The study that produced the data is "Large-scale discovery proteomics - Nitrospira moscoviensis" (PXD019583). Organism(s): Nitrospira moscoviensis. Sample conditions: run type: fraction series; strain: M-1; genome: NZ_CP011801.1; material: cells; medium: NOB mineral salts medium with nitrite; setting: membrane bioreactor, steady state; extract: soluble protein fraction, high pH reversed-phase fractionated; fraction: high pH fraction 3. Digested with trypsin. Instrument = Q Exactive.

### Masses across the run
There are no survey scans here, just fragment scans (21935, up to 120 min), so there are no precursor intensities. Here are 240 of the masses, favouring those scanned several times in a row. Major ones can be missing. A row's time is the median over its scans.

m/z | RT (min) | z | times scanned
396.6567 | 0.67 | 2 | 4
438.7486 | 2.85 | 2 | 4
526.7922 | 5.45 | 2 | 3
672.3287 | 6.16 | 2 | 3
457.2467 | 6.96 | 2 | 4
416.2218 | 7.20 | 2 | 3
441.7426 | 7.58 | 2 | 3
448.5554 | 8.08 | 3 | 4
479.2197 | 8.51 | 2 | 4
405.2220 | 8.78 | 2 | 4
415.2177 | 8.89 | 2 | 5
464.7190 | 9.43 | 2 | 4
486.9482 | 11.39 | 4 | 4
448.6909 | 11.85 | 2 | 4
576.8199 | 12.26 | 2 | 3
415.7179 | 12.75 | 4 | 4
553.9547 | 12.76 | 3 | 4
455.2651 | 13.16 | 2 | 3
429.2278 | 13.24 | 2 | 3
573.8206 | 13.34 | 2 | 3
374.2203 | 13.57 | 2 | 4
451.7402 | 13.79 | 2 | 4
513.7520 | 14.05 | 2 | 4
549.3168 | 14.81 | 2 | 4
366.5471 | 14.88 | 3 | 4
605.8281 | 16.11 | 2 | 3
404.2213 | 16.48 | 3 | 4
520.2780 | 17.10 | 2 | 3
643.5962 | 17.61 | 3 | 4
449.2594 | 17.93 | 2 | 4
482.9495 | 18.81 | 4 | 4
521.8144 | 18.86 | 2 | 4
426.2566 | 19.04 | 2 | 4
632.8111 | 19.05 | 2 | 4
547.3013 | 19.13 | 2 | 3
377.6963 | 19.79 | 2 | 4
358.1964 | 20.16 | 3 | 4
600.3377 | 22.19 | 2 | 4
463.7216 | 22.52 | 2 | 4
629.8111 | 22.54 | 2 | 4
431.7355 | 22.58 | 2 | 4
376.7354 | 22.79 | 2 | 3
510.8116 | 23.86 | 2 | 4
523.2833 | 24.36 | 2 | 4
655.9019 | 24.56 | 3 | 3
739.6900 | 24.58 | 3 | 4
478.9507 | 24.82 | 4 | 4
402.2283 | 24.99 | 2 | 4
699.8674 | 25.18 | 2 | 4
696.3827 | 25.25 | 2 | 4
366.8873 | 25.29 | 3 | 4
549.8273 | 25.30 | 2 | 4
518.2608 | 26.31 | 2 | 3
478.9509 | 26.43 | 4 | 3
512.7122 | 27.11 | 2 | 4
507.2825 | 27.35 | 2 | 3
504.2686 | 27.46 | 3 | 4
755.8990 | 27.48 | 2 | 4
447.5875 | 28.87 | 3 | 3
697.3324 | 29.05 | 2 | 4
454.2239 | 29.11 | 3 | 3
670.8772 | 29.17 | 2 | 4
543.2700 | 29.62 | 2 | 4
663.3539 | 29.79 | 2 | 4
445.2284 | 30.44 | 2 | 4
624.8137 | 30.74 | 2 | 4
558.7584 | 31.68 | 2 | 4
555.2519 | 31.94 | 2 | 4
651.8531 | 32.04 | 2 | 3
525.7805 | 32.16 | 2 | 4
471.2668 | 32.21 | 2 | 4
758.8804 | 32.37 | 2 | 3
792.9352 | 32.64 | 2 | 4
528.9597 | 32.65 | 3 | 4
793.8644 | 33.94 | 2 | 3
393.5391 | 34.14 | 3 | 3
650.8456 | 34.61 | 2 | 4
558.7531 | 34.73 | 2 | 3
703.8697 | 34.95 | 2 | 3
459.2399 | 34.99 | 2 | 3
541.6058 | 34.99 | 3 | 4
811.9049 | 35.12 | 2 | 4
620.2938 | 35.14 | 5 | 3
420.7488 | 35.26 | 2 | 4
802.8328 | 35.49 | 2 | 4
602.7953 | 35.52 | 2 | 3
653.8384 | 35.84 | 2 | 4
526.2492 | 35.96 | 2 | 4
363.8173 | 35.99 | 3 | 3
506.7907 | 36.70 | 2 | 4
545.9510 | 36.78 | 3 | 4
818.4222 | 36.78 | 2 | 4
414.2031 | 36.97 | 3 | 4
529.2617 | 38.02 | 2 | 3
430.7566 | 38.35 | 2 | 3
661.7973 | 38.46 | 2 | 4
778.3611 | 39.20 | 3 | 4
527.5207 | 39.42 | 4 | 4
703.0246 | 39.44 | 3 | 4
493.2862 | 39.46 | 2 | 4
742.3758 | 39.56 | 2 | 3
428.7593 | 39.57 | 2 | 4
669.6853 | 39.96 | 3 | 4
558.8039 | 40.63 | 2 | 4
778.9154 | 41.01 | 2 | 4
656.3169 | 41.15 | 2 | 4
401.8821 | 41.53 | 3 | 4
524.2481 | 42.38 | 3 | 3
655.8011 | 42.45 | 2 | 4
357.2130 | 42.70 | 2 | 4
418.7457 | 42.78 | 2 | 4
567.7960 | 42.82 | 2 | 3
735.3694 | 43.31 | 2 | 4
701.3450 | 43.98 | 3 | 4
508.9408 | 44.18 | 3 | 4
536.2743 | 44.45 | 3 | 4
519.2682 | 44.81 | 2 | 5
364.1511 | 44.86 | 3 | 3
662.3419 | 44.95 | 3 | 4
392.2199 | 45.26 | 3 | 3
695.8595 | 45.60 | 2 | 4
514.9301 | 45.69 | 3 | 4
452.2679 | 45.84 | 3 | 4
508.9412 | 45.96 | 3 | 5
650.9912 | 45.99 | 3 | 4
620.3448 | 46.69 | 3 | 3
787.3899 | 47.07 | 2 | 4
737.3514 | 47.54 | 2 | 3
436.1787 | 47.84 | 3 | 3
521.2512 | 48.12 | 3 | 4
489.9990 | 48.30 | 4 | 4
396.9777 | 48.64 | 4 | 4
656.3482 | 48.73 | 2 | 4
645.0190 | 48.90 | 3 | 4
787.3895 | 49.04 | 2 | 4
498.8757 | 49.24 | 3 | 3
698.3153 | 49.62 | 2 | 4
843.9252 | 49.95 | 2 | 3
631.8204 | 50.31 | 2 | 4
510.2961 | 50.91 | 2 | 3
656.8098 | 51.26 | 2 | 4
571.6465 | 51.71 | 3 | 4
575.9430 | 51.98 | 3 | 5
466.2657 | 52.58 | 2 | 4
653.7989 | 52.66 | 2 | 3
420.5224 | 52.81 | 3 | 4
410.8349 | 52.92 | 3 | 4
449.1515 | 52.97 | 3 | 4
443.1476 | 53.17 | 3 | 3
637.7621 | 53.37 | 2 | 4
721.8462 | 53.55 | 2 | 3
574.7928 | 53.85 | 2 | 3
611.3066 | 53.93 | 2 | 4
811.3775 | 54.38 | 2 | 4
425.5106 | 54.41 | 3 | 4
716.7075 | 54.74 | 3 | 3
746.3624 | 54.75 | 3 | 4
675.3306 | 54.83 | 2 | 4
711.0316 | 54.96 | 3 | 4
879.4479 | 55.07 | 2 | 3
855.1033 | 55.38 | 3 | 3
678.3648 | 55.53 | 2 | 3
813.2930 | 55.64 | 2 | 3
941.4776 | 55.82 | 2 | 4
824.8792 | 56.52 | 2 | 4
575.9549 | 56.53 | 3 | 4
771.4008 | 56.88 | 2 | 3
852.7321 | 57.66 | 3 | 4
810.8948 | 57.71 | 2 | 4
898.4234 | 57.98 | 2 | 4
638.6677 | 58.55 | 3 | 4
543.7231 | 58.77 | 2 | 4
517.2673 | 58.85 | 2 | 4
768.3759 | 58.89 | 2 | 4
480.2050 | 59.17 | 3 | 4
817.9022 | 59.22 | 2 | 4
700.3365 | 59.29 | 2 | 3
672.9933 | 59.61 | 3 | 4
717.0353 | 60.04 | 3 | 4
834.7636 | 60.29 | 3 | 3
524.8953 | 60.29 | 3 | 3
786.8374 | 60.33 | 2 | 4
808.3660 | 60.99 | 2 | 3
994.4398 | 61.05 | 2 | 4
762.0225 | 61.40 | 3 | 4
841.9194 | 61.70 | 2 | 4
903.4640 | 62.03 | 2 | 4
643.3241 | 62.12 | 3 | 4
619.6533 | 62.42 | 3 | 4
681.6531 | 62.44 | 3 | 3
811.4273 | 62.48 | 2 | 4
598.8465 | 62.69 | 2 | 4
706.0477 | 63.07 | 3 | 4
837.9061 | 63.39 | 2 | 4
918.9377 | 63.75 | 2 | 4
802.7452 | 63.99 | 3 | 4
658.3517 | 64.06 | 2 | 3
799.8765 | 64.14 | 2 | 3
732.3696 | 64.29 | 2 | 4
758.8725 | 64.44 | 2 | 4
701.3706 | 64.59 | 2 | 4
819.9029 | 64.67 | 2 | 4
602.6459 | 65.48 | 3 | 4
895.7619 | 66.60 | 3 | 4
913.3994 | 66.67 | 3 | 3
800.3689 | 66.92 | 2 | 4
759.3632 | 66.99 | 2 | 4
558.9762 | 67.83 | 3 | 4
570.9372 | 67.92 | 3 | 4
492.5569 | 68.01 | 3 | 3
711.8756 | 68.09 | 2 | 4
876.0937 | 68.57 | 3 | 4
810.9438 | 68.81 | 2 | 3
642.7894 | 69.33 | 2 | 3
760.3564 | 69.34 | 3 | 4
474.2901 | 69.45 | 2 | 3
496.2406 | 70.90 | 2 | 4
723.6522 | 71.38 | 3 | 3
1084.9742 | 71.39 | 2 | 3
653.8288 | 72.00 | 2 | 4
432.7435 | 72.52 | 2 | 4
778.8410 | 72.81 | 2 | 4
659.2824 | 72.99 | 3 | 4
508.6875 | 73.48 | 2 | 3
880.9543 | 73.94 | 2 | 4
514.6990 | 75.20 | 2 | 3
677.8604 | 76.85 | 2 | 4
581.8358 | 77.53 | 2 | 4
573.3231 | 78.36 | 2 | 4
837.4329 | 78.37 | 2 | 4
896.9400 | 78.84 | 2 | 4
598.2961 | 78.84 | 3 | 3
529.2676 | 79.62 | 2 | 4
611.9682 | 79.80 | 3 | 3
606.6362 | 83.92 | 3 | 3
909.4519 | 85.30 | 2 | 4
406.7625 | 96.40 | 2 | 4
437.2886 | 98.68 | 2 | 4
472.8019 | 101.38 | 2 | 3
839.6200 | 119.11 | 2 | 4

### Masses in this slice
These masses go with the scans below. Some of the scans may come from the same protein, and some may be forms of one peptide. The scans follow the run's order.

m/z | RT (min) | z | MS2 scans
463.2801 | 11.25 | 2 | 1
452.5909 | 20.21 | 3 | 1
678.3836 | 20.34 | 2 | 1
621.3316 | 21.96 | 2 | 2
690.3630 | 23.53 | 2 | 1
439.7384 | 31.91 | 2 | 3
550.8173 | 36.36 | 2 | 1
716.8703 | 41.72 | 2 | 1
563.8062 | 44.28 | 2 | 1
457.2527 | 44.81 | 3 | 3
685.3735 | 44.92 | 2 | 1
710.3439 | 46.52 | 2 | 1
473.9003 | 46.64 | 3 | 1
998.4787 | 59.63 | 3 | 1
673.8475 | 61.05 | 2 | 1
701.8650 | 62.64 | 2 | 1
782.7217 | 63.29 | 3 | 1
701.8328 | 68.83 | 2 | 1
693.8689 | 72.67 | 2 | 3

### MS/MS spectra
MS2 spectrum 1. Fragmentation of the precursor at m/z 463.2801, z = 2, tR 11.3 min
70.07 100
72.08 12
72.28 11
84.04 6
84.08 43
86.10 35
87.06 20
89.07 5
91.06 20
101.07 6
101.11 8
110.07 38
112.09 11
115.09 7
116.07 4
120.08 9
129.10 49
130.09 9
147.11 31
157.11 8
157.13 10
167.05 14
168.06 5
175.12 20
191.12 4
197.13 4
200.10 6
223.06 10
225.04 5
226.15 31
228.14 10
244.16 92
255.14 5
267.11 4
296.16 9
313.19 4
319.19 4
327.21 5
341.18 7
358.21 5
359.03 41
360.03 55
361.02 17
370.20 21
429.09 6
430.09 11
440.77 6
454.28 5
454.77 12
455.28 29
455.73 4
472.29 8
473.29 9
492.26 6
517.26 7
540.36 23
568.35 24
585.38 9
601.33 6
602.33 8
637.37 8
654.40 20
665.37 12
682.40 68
Call: RGIQLNPK
Confidence in the match: very high
Fragment assignments: 70.07 (immonium P) | 84.04 (immonium Q-17) | 84.08 (immonium K-17) | 86.10 (immonium L/I) | 87.06 (immonium N) | 101.07 (immonium Q) | 101.11 (immonium K) | 112.09 (immonium R-17) | 129.10 (y(1)-18) | 130.09 (y(1)-17) | 147.11 (y(1)) | 226.15 (y(2)-18) | 228.14 (b(4)(2+)) | 244.16 (y(2)) | 327.21 (b(3)) | 341.18 (y(3)-17) | 358.21 (y(3)) | 454.28 (prec-18(2+)) | 454.77 (prec-17(2+)) | 455.28 (b(4)) | 540.36 (a(5)) | 568.35 (b(5)) | 654.40 (a(6)) | 665.37 (b(6)-17) | 682.40 (b(6))

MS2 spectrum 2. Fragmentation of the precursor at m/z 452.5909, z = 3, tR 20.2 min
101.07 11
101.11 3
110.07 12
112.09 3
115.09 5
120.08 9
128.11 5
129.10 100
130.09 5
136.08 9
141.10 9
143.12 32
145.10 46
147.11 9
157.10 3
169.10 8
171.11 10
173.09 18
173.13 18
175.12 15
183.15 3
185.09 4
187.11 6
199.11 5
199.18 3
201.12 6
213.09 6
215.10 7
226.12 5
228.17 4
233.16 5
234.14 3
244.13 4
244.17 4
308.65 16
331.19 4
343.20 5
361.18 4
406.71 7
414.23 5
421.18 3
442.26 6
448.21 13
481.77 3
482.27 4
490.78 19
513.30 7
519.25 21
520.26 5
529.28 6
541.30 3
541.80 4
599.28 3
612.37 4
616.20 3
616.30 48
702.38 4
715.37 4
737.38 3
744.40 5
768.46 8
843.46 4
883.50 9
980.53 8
Call: GLKDVVKPASGER
Confidence in the match: very high
Fragment assignments: 101.11 (immonium K) | 112.09 (immonium R-17) | 141.10 (b(3)-18(2+)) | 143.12 (a(2)) | 171.11 (b(2)) | 175.12 (y(1)) | 199.11 (b(4)-17(2+)) | 308.65 (y(6)(2+)) | 343.20 (internal-KDV) | 361.18 (y(3)) | 414.23 (b(4)) | 442.26 (internal-KDVV) | 448.21 (y(4)) | 513.30 (b(5)) | 519.25 (y(5)) | 529.28 (y(10)(2+)) | 599.28 (y(6)-17) | 612.37 (b(6)) | 616.30 (y(6)) | 744.40 (y(7)) | 843.46 (y(8))

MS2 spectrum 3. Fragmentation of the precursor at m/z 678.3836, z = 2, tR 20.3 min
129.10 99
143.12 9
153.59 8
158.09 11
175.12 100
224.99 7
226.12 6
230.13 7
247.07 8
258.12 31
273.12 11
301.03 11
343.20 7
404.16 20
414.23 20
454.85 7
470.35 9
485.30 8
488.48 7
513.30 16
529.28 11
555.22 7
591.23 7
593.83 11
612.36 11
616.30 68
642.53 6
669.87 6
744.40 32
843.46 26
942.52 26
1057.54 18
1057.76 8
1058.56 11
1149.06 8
The same neutral mass as scan 2, in a different charge state and at about the same time. The peaks in common include that scan's b(4), b(5), b(6), y(1), y(6), y(7), y(8) and y(10)(2+).
Call: GLKDVVKPASGER
Confidence in the match: very high
Fragment assignments: 143.12 (a(2)) | 158.09 (y(1)-17) | 175.12 (y(1)) | 343.20 (internal-KDV) | 414.23 (b(4)) | 485.30 (a(5)) | 513.30 (b(5)) | 529.28 (y(10)(2+)) | 612.36 (b(6)) | 616.30 (y(6)) | 669.87 (prec-17(2+)) | 744.40 (y(7)) | 843.46 (y(8)) | 942.52 (y(9)) | 1057.54 (y(10))

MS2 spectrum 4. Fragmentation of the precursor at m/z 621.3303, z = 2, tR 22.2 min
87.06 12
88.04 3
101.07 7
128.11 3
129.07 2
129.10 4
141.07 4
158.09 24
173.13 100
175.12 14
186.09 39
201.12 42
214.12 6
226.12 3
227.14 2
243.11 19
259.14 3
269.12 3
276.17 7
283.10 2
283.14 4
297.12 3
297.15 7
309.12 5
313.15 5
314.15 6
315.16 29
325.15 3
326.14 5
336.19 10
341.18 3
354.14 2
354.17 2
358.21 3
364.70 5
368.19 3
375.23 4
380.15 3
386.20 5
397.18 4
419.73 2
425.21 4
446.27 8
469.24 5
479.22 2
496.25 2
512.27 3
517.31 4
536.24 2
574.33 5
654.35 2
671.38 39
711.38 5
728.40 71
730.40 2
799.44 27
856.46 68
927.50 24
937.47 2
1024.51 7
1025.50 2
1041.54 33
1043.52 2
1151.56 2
Call: TVNAGAGPGAAVTR
Confidence in the match: very high
Fragment assignments: 87.06 (immonium N) | 101.07 (internal-AG-28) | 129.07 (internal-AG) | 158.09 (y(1)-17) | 173.13 (a(2)) | 175.12 (y(1)) | 186.09 (internal-NA) | 201.12 (b(2)) | 214.12 (internal-VN) | 226.12 (internal-AGP) | 243.11 (internal-NAG) | 259.14 (y(2)-17) | 276.17 (y(2)) | 283.14 (internal-GAGP) | 297.15 (b(3)-18) | 314.15 (internal-NAGA) | 315.16 (b(3)) | 336.19 (y(7)(2+)) | 358.21 (y(3)-17) | 364.70 (y(8)(2+)) | 368.19 (b(4)-18) | 375.23 (y(3)) | 386.20 (b(4)) | 419.73 (y(10)-18(2+)) | 446.27 (y(4)) | 496.25 (b(6)-18) | 512.27 (y(12)-18(2+)) | 517.31 (y(5)) | 574.33 (y(6)) | 654.35 (y(7)-17) | 671.38 (y(7)) | 711.38 (y(8)-17) | 728.40 (y(8)) | 799.44 (y(9)) | 856.46 (y(10)) | 927.50 (y(11)) | 1024.51 (y(12)-17) | 1041.54 (y(12))

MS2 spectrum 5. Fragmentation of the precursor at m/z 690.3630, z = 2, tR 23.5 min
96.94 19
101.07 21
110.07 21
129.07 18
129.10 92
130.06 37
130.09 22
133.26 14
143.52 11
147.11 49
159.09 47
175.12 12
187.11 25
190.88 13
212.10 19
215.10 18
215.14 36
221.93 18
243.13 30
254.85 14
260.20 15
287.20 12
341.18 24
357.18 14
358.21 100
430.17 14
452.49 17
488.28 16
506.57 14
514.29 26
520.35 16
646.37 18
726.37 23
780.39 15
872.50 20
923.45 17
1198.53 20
Call: IENSTAHIGVPNK
Confidence in the match: very high
Fragment assignments: 110.07 (immonium H) | 129.10 (y(1)-18) | 130.09 (y(1)-17) | 147.11 (y(1)) | 215.14 (a(2)) | 243.13 (b(2)) | 341.18 (y(3)-17) | 357.18 (b(3)) | 358.21 (y(3)) | 514.29 (y(5)) | 923.45 (b(9))

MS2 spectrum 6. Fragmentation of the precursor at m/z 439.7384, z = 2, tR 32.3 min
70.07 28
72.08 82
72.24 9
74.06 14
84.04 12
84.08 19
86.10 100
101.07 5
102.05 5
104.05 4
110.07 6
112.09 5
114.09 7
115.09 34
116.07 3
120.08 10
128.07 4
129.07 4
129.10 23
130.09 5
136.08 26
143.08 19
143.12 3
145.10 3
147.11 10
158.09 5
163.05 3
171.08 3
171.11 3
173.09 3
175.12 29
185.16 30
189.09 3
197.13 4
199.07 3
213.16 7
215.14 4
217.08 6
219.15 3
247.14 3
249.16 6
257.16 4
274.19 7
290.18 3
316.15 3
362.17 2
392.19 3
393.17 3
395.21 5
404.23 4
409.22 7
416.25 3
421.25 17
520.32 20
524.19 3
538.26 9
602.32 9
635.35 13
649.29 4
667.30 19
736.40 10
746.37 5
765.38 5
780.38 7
Call: AATDVFVR
Confidence in the match: very high
Fragment assignments: 72.08 (immonium V) | 74.06 (immonium T) | 112.09 (immonium R-17) | 115.09 (a(2)) | 120.08 (immonium F) | 143.08 (b(2)) | 158.09 (y(1)-17) | 175.12 (y(1)) | 257.16 (y(2)-17) | 274.19 (y(2)) | 316.15 (internal-TDV) | 362.17 (internal-DVF) | 395.21 (y(7)-18(2+)) | 421.25 (y(3)) | 520.32 (y(4)) | 635.35 (y(5)) | 736.40 (y(6))
Likely interfering peptide: VLEEFSR/2 at m/z 440.23, with 213.16 (b(2)) | 409.22 (y(3)) | 538.26 (y(4)) | 667.30 (y(5)) | 780.38 (y(6))

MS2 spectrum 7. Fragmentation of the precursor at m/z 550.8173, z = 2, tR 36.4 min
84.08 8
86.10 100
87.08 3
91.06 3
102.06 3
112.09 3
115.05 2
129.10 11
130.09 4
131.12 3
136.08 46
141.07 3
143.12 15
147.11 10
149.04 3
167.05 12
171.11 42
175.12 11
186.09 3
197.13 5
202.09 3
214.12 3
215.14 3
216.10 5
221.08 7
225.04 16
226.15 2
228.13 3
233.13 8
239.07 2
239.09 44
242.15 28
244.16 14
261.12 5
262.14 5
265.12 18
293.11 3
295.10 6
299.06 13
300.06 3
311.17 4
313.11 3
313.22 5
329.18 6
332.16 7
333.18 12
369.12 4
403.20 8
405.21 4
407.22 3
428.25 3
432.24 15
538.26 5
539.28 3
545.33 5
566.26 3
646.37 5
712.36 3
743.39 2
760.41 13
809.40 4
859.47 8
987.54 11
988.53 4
Call: IGAVNTIVADK
Confidence in the match: very high
Fragment assignments: 84.08 (immonium K-17) | 86.10 (immonium L/I) | 129.10 (y(1)-18) | 130.09 (y(1)-17) | 143.12 (a(2)) | 147.11 (y(1)) | 171.11 (b(2)) | 197.13 (internal-TI-18) | 214.12 (internal-VN) | 215.14 (internal-TI) | 216.10 (internal-NT) | 228.13 (internal-GAV) | 242.15 (b(3)) | 262.14 (y(2)) | 311.17 (internal-NTI-18) | 329.18 (internal-NTI) | 333.18 (y(3)) | 428.25 (internal-VNTI) | 432.24 (y(4)) | 539.28 (b(6)-17) | 545.33 (y(5)) | 646.37 (y(6)) | 743.39 (y(7)-17) | 760.41 (y(7)) | 987.54 (y(10))

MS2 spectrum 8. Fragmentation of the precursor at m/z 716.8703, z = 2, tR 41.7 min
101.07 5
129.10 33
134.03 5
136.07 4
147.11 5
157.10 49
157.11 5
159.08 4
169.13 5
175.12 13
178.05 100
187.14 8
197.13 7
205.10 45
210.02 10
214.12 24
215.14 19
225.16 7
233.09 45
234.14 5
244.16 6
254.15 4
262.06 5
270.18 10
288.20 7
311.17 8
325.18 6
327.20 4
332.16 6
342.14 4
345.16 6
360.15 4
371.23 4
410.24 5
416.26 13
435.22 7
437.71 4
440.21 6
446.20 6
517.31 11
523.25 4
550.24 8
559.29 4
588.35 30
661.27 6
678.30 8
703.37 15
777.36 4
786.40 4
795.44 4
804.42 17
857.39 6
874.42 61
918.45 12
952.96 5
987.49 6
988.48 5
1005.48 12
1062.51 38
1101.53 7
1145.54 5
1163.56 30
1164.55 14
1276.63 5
Call: GVLTGSNTDATGALR
Confidence in the match: very high
Fragment assignments: 129.10 (a(2)) | 157.10 (b(2)) | 157.11 (y(1)-18) | 175.12 (y(1)) | 270.18 (b(3)) | 288.20 (y(2)) | 360.15 (internal-TGSN) | 371.23 (b(4)) | 410.24 (b(5)-18) | 416.26 (y(4)) | 517.31 (y(5)) | 523.25 (y(11)-17(2+)) | 588.35 (y(6)) | 703.37 (y(7)) | 786.40 (y(8)-18) | 804.42 (y(8)) | 918.45 (y(9)) | 1062.51 (y(11)) | 1145.54 (b(13)) | 1163.56 (y(12)) | 1276.63 (y(13))

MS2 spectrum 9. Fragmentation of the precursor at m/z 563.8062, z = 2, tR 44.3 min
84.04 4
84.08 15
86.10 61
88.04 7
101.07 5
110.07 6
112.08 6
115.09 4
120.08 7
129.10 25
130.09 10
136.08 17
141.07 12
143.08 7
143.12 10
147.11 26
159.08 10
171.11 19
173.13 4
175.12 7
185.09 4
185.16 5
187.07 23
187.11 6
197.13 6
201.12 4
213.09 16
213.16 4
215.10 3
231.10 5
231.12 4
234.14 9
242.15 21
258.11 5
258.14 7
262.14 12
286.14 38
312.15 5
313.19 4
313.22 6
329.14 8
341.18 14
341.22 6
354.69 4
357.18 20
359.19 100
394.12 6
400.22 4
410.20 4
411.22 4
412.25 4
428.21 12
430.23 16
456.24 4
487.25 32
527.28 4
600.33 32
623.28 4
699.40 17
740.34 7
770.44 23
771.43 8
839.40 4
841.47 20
Call: ADVAAVLGAPDK
Confidence in the match: very high
Fragment assignments: 84.08 (immonium K-17) | 86.10 (immonium L/I) | 88.04 (immonium D) | 115.09 (internal-AA-28) | 129.10 (y(1)-18) | 130.09 (y(1)-17) | 143.08 (internal-AA) | 143.12 (internal-VA-28) | 147.11 (y(1)) | 159.08 (a(2)) | 171.11 (internal-VA) | 185.09 (internal-PD-28) | 185.16 (internal-VL-28) | 187.07 (b(2)) | 187.11 (internal-DV-28) | 213.09 (internal-PD) | 213.16 (internal-VL) | 215.10 (internal-DV) | 242.15 (internal-VAA) | 258.14 (a(3)) | 262.14 (y(2)) | 286.14 (b(3)) | 341.18 (y(3)-18) | 341.22 (internal-VAAV) | 357.18 (b(4)) | 359.19 (y(3)) | 400.22 (a(5)) | 410.20 (b(5)-18) | 428.21 (b(5)) | 430.23 (y(4)) | 487.25 (y(5)) | 527.28 (b(6)) | 600.33 (y(6)) | 699.40 (y(7)) | 770.44 (y(8)) | 841.47 (y(9))

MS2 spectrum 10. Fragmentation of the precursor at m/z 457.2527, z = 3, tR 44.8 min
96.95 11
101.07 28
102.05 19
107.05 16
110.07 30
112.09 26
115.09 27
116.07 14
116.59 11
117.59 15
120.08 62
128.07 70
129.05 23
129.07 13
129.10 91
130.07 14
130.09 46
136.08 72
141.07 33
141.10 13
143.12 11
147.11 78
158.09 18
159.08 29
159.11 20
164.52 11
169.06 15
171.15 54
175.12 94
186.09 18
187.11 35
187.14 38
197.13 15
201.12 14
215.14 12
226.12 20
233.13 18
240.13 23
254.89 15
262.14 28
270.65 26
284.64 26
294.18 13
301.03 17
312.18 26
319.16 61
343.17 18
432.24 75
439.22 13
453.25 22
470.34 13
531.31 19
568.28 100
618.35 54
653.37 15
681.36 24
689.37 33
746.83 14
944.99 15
Call: DARPQIASVLGDK
Confidence in the match: very high
Fragment assignments: 101.07 (immonium Q) | 112.09 (immonium R-17) | 129.10 (y(1)-18) | 130.09 (y(1)-17) | 147.11 (y(1)) | 159.08 (a(2)) | 169.06 (b(2)-18) | 262.14 (y(2)) | 284.64 (b(5)(2+)) | 319.16 (y(3)) | 343.17 (b(3)) | 432.24 (y(4)) | 453.25 (internal-ARPQ) | 531.31 (y(5)) | 568.28 (b(5)) | 618.35 (y(6)) | 653.37 (a(6)) | 681.36 (b(6)) | 689.37 (y(7))

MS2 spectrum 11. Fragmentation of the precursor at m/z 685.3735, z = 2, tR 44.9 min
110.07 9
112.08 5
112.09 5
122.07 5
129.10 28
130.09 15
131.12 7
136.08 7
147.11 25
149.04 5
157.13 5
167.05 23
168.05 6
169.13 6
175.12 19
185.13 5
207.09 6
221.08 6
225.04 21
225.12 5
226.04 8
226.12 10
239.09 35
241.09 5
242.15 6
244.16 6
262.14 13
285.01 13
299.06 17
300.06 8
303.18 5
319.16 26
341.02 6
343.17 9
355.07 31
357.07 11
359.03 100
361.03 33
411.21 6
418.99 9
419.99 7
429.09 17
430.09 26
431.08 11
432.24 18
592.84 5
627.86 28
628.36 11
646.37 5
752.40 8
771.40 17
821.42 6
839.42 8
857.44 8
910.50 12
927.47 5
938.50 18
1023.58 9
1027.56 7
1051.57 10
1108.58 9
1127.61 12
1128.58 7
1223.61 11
Same neutral mass as scan 10, at another charge and at about the same time. Recurring here: scan 10's b(3), y(1), y(2), y(3) and y(4).
Call: DARPQIASVLGDK
Confidence in the match: very high
Fragment assignments: 112.09 (immonium R-17) | 129.10 (y(1)-18) | 130.09 (y(1)-17) | 147.11 (y(1)) | 262.14 (y(2)) | 319.16 (y(3)) | 343.17 (b(3)) | 411.21 (b(8)-18(2+)) | 432.24 (y(4)) | 627.86 (y(12)(2+)) | 752.40 (b(7)) | 821.42 (b(8)-18) | 839.42 (b(8)) | 910.50 (a(9)) | 938.50 (b(9)) | 1027.56 (y(10)) | 1051.57 (b(10))

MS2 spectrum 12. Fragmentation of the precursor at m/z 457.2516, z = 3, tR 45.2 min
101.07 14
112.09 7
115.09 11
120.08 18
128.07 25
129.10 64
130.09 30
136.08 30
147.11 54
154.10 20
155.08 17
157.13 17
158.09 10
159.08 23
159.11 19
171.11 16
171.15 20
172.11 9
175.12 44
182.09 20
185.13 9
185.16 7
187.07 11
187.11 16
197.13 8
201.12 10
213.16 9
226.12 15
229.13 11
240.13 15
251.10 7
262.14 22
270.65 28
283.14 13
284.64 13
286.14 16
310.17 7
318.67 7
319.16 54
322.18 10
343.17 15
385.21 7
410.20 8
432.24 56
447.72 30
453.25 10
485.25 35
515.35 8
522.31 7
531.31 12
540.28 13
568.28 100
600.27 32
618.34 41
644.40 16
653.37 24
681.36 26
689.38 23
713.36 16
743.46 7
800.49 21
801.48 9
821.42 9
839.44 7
The same neutral mass as scan 11, in a different charge state and at about the same time. Shared peaks include that scan's b(3), b(8), y(1), y(2), y(3) and y(4).
Call: DARPQIASVLGDK
Confidence in the match: very high
Fragment assignments: 101.07 (immonium Q) | 112.09 (immonium R-17) | 129.10 (y(1)-18) | 130.09 (y(1)-17) | 147.11 (y(1)) | 159.08 (a(2)) | 187.07 (b(2)) | 262.14 (y(2)) | 284.64 (b(5)(2+)) | 286.14 (internal-LGD) | 319.16 (y(3)) | 343.17 (b(3)) | 385.21 (internal-VLGD) | 432.24 (y(4)) | 453.25 (internal-ARPQ) | 531.31 (y(5)) | 540.28 (a(5)) | 568.28 (b(5)) | 618.34 (y(6)) | 653.37 (a(6)) | 681.36 (b(6)) | 689.38 (y(7)) | 821.42 (b(8)-18) | 839.44 (b(8))
Likely interfering peptide: IGVEGVVIK/2 at m/z 457.29, with 171.11 (b(2)) | 515.35 (y(5)) | 644.40 (y(6)) | 743.46 (y(7)) | 800.49 (y(8))

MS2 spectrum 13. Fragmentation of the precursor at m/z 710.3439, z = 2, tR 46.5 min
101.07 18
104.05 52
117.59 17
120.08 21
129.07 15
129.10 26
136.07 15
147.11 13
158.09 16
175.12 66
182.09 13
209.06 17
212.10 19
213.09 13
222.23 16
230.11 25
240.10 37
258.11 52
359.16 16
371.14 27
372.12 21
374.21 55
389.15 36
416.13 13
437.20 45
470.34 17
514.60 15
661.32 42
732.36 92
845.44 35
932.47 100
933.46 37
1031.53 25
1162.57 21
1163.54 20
Call: QEMVSIATADAAGR
Confidence in the match: very high
Fragment assignments: 101.07 (a(1)) | 104.05 (immonium M) | 129.07 (internal-AG) | 158.09 (y(1)-17) | 175.12 (y(1)) | 230.11 (a(2)) | 240.10 (b(2)-18) | 258.11 (b(2)) | 371.14 (b(3)-18) | 372.12 (b(3)-17) | 374.21 (y(4)) | 389.15 (b(3)) | 661.32 (y(7)) | 732.36 (y(8)) | 845.44 (y(9)) | 932.47 (y(10))

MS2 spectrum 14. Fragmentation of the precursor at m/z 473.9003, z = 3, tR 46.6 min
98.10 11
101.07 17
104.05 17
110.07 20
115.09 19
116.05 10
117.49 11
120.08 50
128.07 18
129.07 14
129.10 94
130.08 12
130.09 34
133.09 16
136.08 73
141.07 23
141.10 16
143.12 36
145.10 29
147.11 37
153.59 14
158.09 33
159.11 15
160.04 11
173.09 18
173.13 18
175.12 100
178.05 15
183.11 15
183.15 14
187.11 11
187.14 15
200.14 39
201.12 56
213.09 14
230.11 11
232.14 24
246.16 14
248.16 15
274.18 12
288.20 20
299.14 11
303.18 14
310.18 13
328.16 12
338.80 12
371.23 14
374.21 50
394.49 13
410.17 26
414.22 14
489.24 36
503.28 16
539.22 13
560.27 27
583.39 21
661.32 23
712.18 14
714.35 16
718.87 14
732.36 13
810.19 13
The same neutral mass as scan 13, in a different charge state and at about the same time. Recurring here: scan 13's y(1), y(4), y(7) and y(8).
Call: QEMVSIATADAAGR
Confidence in the match: very high
Fragment assignments: 101.07 (a(1)) | 104.05 (immonium M) | 158.09 (y(1)-17) | 175.12 (y(1)) | 230.11 (a(2)) | 232.14 (y(2)) | 303.18 (y(3)) | 371.23 (internal-VSIA) | 374.21 (y(4)) | 414.22 (y(9)-18(2+)) | 489.24 (y(5)) | 560.27 (y(6)) | 661.32 (y(7)) | 714.35 (y(8)-18) | 732.36 (y(8))

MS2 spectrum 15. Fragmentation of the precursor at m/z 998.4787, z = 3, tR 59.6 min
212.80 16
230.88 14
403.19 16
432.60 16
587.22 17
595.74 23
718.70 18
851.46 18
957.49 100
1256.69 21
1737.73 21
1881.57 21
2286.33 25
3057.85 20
Call: METERGEENNVYGIDGLKPVEASAVER selected as M+1
Confidence in the match: low
Fragment assignments: 587.22 (b(10)-17(2+)) | 595.74 (b(10)(2+)) | 957.49 (y(9)) | 1737.73 (b(15))

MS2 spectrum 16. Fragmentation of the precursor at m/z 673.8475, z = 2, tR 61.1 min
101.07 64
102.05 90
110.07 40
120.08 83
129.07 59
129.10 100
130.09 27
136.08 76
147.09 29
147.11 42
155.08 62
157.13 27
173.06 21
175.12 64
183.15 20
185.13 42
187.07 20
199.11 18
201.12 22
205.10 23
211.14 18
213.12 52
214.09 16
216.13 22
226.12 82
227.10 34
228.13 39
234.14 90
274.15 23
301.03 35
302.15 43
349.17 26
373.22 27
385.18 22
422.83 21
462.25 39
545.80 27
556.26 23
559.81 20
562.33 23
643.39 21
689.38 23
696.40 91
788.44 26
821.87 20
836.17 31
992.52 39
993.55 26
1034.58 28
Call: AGEPGFVQVLN(deam)SK
Confidence in the match: very high
Fragment assignments: 101.07 (a(2)) | 102.05 (immonium E) | 120.08 (immonium F) | 129.07 (b(2)) | 129.10 (y(1)-18) | 130.09 (y(1)-17) | 147.11 (y(1)) | 216.13 (y(2)-18) | 234.14 (y(2)) | 302.15 (internal-PGF) | 349.17 (y(3)) | 462.25 (y(4)) | 689.38 (y(6)) | 788.44 (y(7)) | 992.52 (y(9))

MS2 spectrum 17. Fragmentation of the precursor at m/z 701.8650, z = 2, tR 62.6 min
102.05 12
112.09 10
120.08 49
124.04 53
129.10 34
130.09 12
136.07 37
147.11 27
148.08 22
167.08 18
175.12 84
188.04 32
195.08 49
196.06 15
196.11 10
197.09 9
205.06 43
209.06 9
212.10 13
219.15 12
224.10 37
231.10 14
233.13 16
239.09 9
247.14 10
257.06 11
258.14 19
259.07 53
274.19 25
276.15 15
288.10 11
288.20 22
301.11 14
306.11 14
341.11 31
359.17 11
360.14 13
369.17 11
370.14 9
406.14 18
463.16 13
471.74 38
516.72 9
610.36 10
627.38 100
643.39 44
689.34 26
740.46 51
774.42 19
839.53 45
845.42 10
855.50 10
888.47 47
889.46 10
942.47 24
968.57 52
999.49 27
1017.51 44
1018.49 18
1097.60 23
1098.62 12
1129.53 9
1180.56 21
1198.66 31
Call: GM(ox)TEEVIPEIIR
Confidence in the match: very high
Fragment assignments: 102.05 (immonium E) | 112.09 (immonium R-17) | 175.12 (y(1)) | 205.06 (b(2)) | 288.10 (b(3)-18) | 288.20 (y(2)) | 306.11 (b(3)) | 360.14 (internal-TEE) | 610.36 (y(5)-17) | 627.38 (y(5)) | 740.46 (y(6)) | 839.53 (y(7)) | 968.57 (y(8)) | 1198.66 (y(10))

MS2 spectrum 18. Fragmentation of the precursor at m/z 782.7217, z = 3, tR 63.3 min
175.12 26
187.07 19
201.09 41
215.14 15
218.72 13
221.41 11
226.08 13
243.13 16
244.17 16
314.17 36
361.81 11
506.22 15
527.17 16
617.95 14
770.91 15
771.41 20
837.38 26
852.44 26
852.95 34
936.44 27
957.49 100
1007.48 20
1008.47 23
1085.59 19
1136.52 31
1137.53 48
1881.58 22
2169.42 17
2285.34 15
Call: GEENNVYGIDGLKPVEASAVER
Confidence in the match: high
Fragment assignments: 175.12 (y(1)) | 187.07 (b(2)) | 527.17 (b(5)-17) | 770.91 (y(15)(2+)) | 771.41 (y(15)(2+)+i) | 852.44 (y(16)(2+)) | 852.95 (y(16)(2+)+i) | 957.49 (y(9)) | 1085.59 (y(10))
Likely interfering peptide: AELIEAVQDYQAGR/2 at m/z 781.89, with 201.09 (b(2)) | 314.17 (b(3)) | 837.38 (y(7)) | 936.44 (y(8)) | 1007.48 (y(9)) | 1136.52 (y(10))

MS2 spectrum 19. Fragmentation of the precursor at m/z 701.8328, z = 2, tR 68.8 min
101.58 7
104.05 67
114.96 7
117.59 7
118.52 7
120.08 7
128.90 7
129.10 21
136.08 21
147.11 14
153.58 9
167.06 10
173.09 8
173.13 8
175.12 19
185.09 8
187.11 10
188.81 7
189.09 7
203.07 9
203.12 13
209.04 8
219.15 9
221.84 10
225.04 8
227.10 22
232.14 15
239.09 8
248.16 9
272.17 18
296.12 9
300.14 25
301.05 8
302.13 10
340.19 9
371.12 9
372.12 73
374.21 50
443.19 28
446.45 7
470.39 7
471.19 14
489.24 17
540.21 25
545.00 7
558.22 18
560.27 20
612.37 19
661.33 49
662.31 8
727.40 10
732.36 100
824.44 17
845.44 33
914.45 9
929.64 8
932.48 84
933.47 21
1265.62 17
Relative to scan 13, this peptide measures about 17.02 Da lighter. Recurring here: that scan's y(1), y(4), y(7), y(8), y(9) and y(10). Shifted by that mass: scan 13's b(3) to 372.12.
Call: (pyro)-QEMVSIATADAAGR
Confidence in the match: very high
Fragment assignments: 104.05 (immonium M) | 173.09 (internal-AT) | 175.12 (y(1)) | 187.11 (internal-VS) | 232.14 (y(2)) | 372.12 (b(3)) | 374.21 (y(4)) | 443.19 (a(4)) | 471.19 (b(4)) | 489.24 (y(5)) | 540.21 (b(5)-18) | 558.22 (b(5)) | 560.27 (y(6)) | 661.33 (y(7)) | 732.36 (y(8)) | 845.44 (y(9)) | 932.48 (y(10))

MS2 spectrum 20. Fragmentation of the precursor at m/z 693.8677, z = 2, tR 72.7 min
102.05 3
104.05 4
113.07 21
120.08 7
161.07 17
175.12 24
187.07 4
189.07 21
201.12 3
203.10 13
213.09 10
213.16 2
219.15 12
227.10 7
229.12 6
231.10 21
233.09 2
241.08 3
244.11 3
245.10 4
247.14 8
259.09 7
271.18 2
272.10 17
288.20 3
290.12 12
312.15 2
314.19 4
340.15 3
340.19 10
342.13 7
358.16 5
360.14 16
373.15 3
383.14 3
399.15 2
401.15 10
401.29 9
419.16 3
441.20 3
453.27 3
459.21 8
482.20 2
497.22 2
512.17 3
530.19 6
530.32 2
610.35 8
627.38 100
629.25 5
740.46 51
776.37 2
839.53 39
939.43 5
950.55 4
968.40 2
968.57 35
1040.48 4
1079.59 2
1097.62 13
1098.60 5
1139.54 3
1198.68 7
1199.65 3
Against scan 17, this peptide measures about 15.99 Da lighter. Shared peaks include scan 17's y(1), y(2), y(5), y(6), y(7) and y(8). Moved by the same mass: scan 17's b(2) to 189.07, b(3) to 290.12.
Call: GMTEEVIPEIIR
Confidence in the match: very high
Fragment assignments: 102.05 (immonium E) | 104.05 (immonium M) | 161.07 (a(2)) | 175.12 (y(1)) | 189.07 (b(2)) | 201.12 (internal-EV-28) | 203.10 (internal-TE-28) | 213.09 (internal-TE-18) | 213.16 (internal-VI) | 227.10 (internal-PE) | 229.12 (internal-EV) | 231.10 (internal-TE) | 233.09 (internal-MT) | 241.08 (internal-EE-18) | 259.09 (internal-EE) | 271.18 (y(2)-17) | 272.10 (b(3)-18) | 288.20 (y(2)) | 290.12 (b(3)) | 340.15 (internal-EEV-18) | 340.19 (internal-IPE) | 342.13 (internal-TEE-18) | 358.16 (internal-EEV) | 360.14 (internal-TEE) | 401.15 (b(4)-18) | 401.29 (y(3)) | 419.16 (b(4)) | 453.27 (internal-IPEI) | 459.21 (internal-TEEV) | 530.19 (b(5)-18) | 610.35 (y(5)-17) | 627.38 (y(5)) | 629.25 (b(6)-18) | 740.46 (y(6)) | 839.53 (y(7)) | 968.57 (y(8)) | 1097.62 (y(9))

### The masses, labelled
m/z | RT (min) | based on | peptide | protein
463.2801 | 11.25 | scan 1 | RGIQLNPK | dnaA
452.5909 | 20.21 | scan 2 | GLKDVVKPASGER | Pyridoxamine 5'-phosphate oxidase N-terminal domain-containing protein (A0A0K2GBG9)
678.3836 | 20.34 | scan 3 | GLKDVVKPASGER | Pyridoxamine 5'-phosphate oxidase N-terminal domain-containing protein (A0A0K2GBG9)
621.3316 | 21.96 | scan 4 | TVNAGAGPGAAVTR | Methylaspartate mutase (A0A0K2GFF6)
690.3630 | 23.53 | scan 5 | IENSTAHIGVPNK | dnaA
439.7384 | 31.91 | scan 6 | AATDVFVR | Methylaspartate mutase (A0A0K2GFF6)
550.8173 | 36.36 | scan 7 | IGAVNTIVADK | aroE
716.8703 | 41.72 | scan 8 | GVLTGSNTDATGALR | aroE
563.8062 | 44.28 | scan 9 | ADVAAVLGAPDK | Outer membrane protein assembly factor BamE domain-containing protein (A0A0K2G6X8)
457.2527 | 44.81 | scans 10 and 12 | DARPQIASVLGDK | Methylaspartate mutase (A0A0K2GFF6)
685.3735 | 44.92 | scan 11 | DARPQIASVLGDK | Methylaspartate mutase (A0A0K2GFF6)
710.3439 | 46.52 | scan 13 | QEMVSIATADAAGR | Pyridoxamine 5'-phosphate oxidase N-terminal domain-containing protein (A0A0K2GBG9)
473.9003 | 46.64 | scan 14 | QEMVSIATADAAGR | Pyridoxamine 5'-phosphate oxidase N-terminal domain-containing protein (A0A0K2GBG9)
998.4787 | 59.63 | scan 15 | METERGEENNVYGIDGLKPVEASAVER selected as M+1 (uncertain) | Uncharacterized protein (A0A0K2GJU4), if the peptide is right
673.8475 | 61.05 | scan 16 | AGEPGFVQVLN(deam)SK | Pyridoxamine 5'-phosphate oxidase N-terminal domain-containing protein (A0A0K2GBG9)
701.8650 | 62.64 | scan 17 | GM(ox)TEEVIPEIIR | Uncharacterized protein (A0A0K2GJU4)
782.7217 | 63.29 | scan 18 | GEENNVYGIDGLKPVEASAVER | Uncharacterized protein (A0A0K2GJU4)
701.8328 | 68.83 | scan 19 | (pyro)-QEMVSIATADAAGR | Pyridoxamine 5'-phosphate oxidase N-terminal domain-containing protein (A0A0K2GBG9)
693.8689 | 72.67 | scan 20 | GMTEEVIPEIIR | Uncharacterized protein (A0A0K2GJU4)

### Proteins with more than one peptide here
- Scans 1 and 5: 2 peptides of Chromosomal replication initiator protein DnaA (dnaA, A0A0K2G696). These scans cover residues 35-47 and 108-115 of its 447 residues.
- Scans 2, 3, 13, 14, 16 and 19: 3 peptides of Pyridoxamine 5'-phosphate oxidase N-terminal domain-containing protein (NITMOv2_1496, A0A0K2GBG9). These scans cover residues 2-14, 49-62 and 69-81 of its 209 residues.
- Scans 4, 6, 10, 11 and 12: 3 peptides of Methylaspartate mutase (NITMOv2_3302, A0A0K2GFF6). These scans cover residues 211-223, 485-492 and 556-569 of its 615 residues.
- Scans 7 and 8: 2 peptides of Shikimate dehydrogenase (NADP(+)) (aroE, A0A0K2G7A2). These scans cover residues 90-115 of its 287 residues.
- Scans 17, 18 and 20: 2 peptides of Uncharacterized protein (NITMOv2_4843, A0A0K2GJU4). These scans cover residues 6-27 and 31-42 of its 61 residues. Scan 15 may belong here too.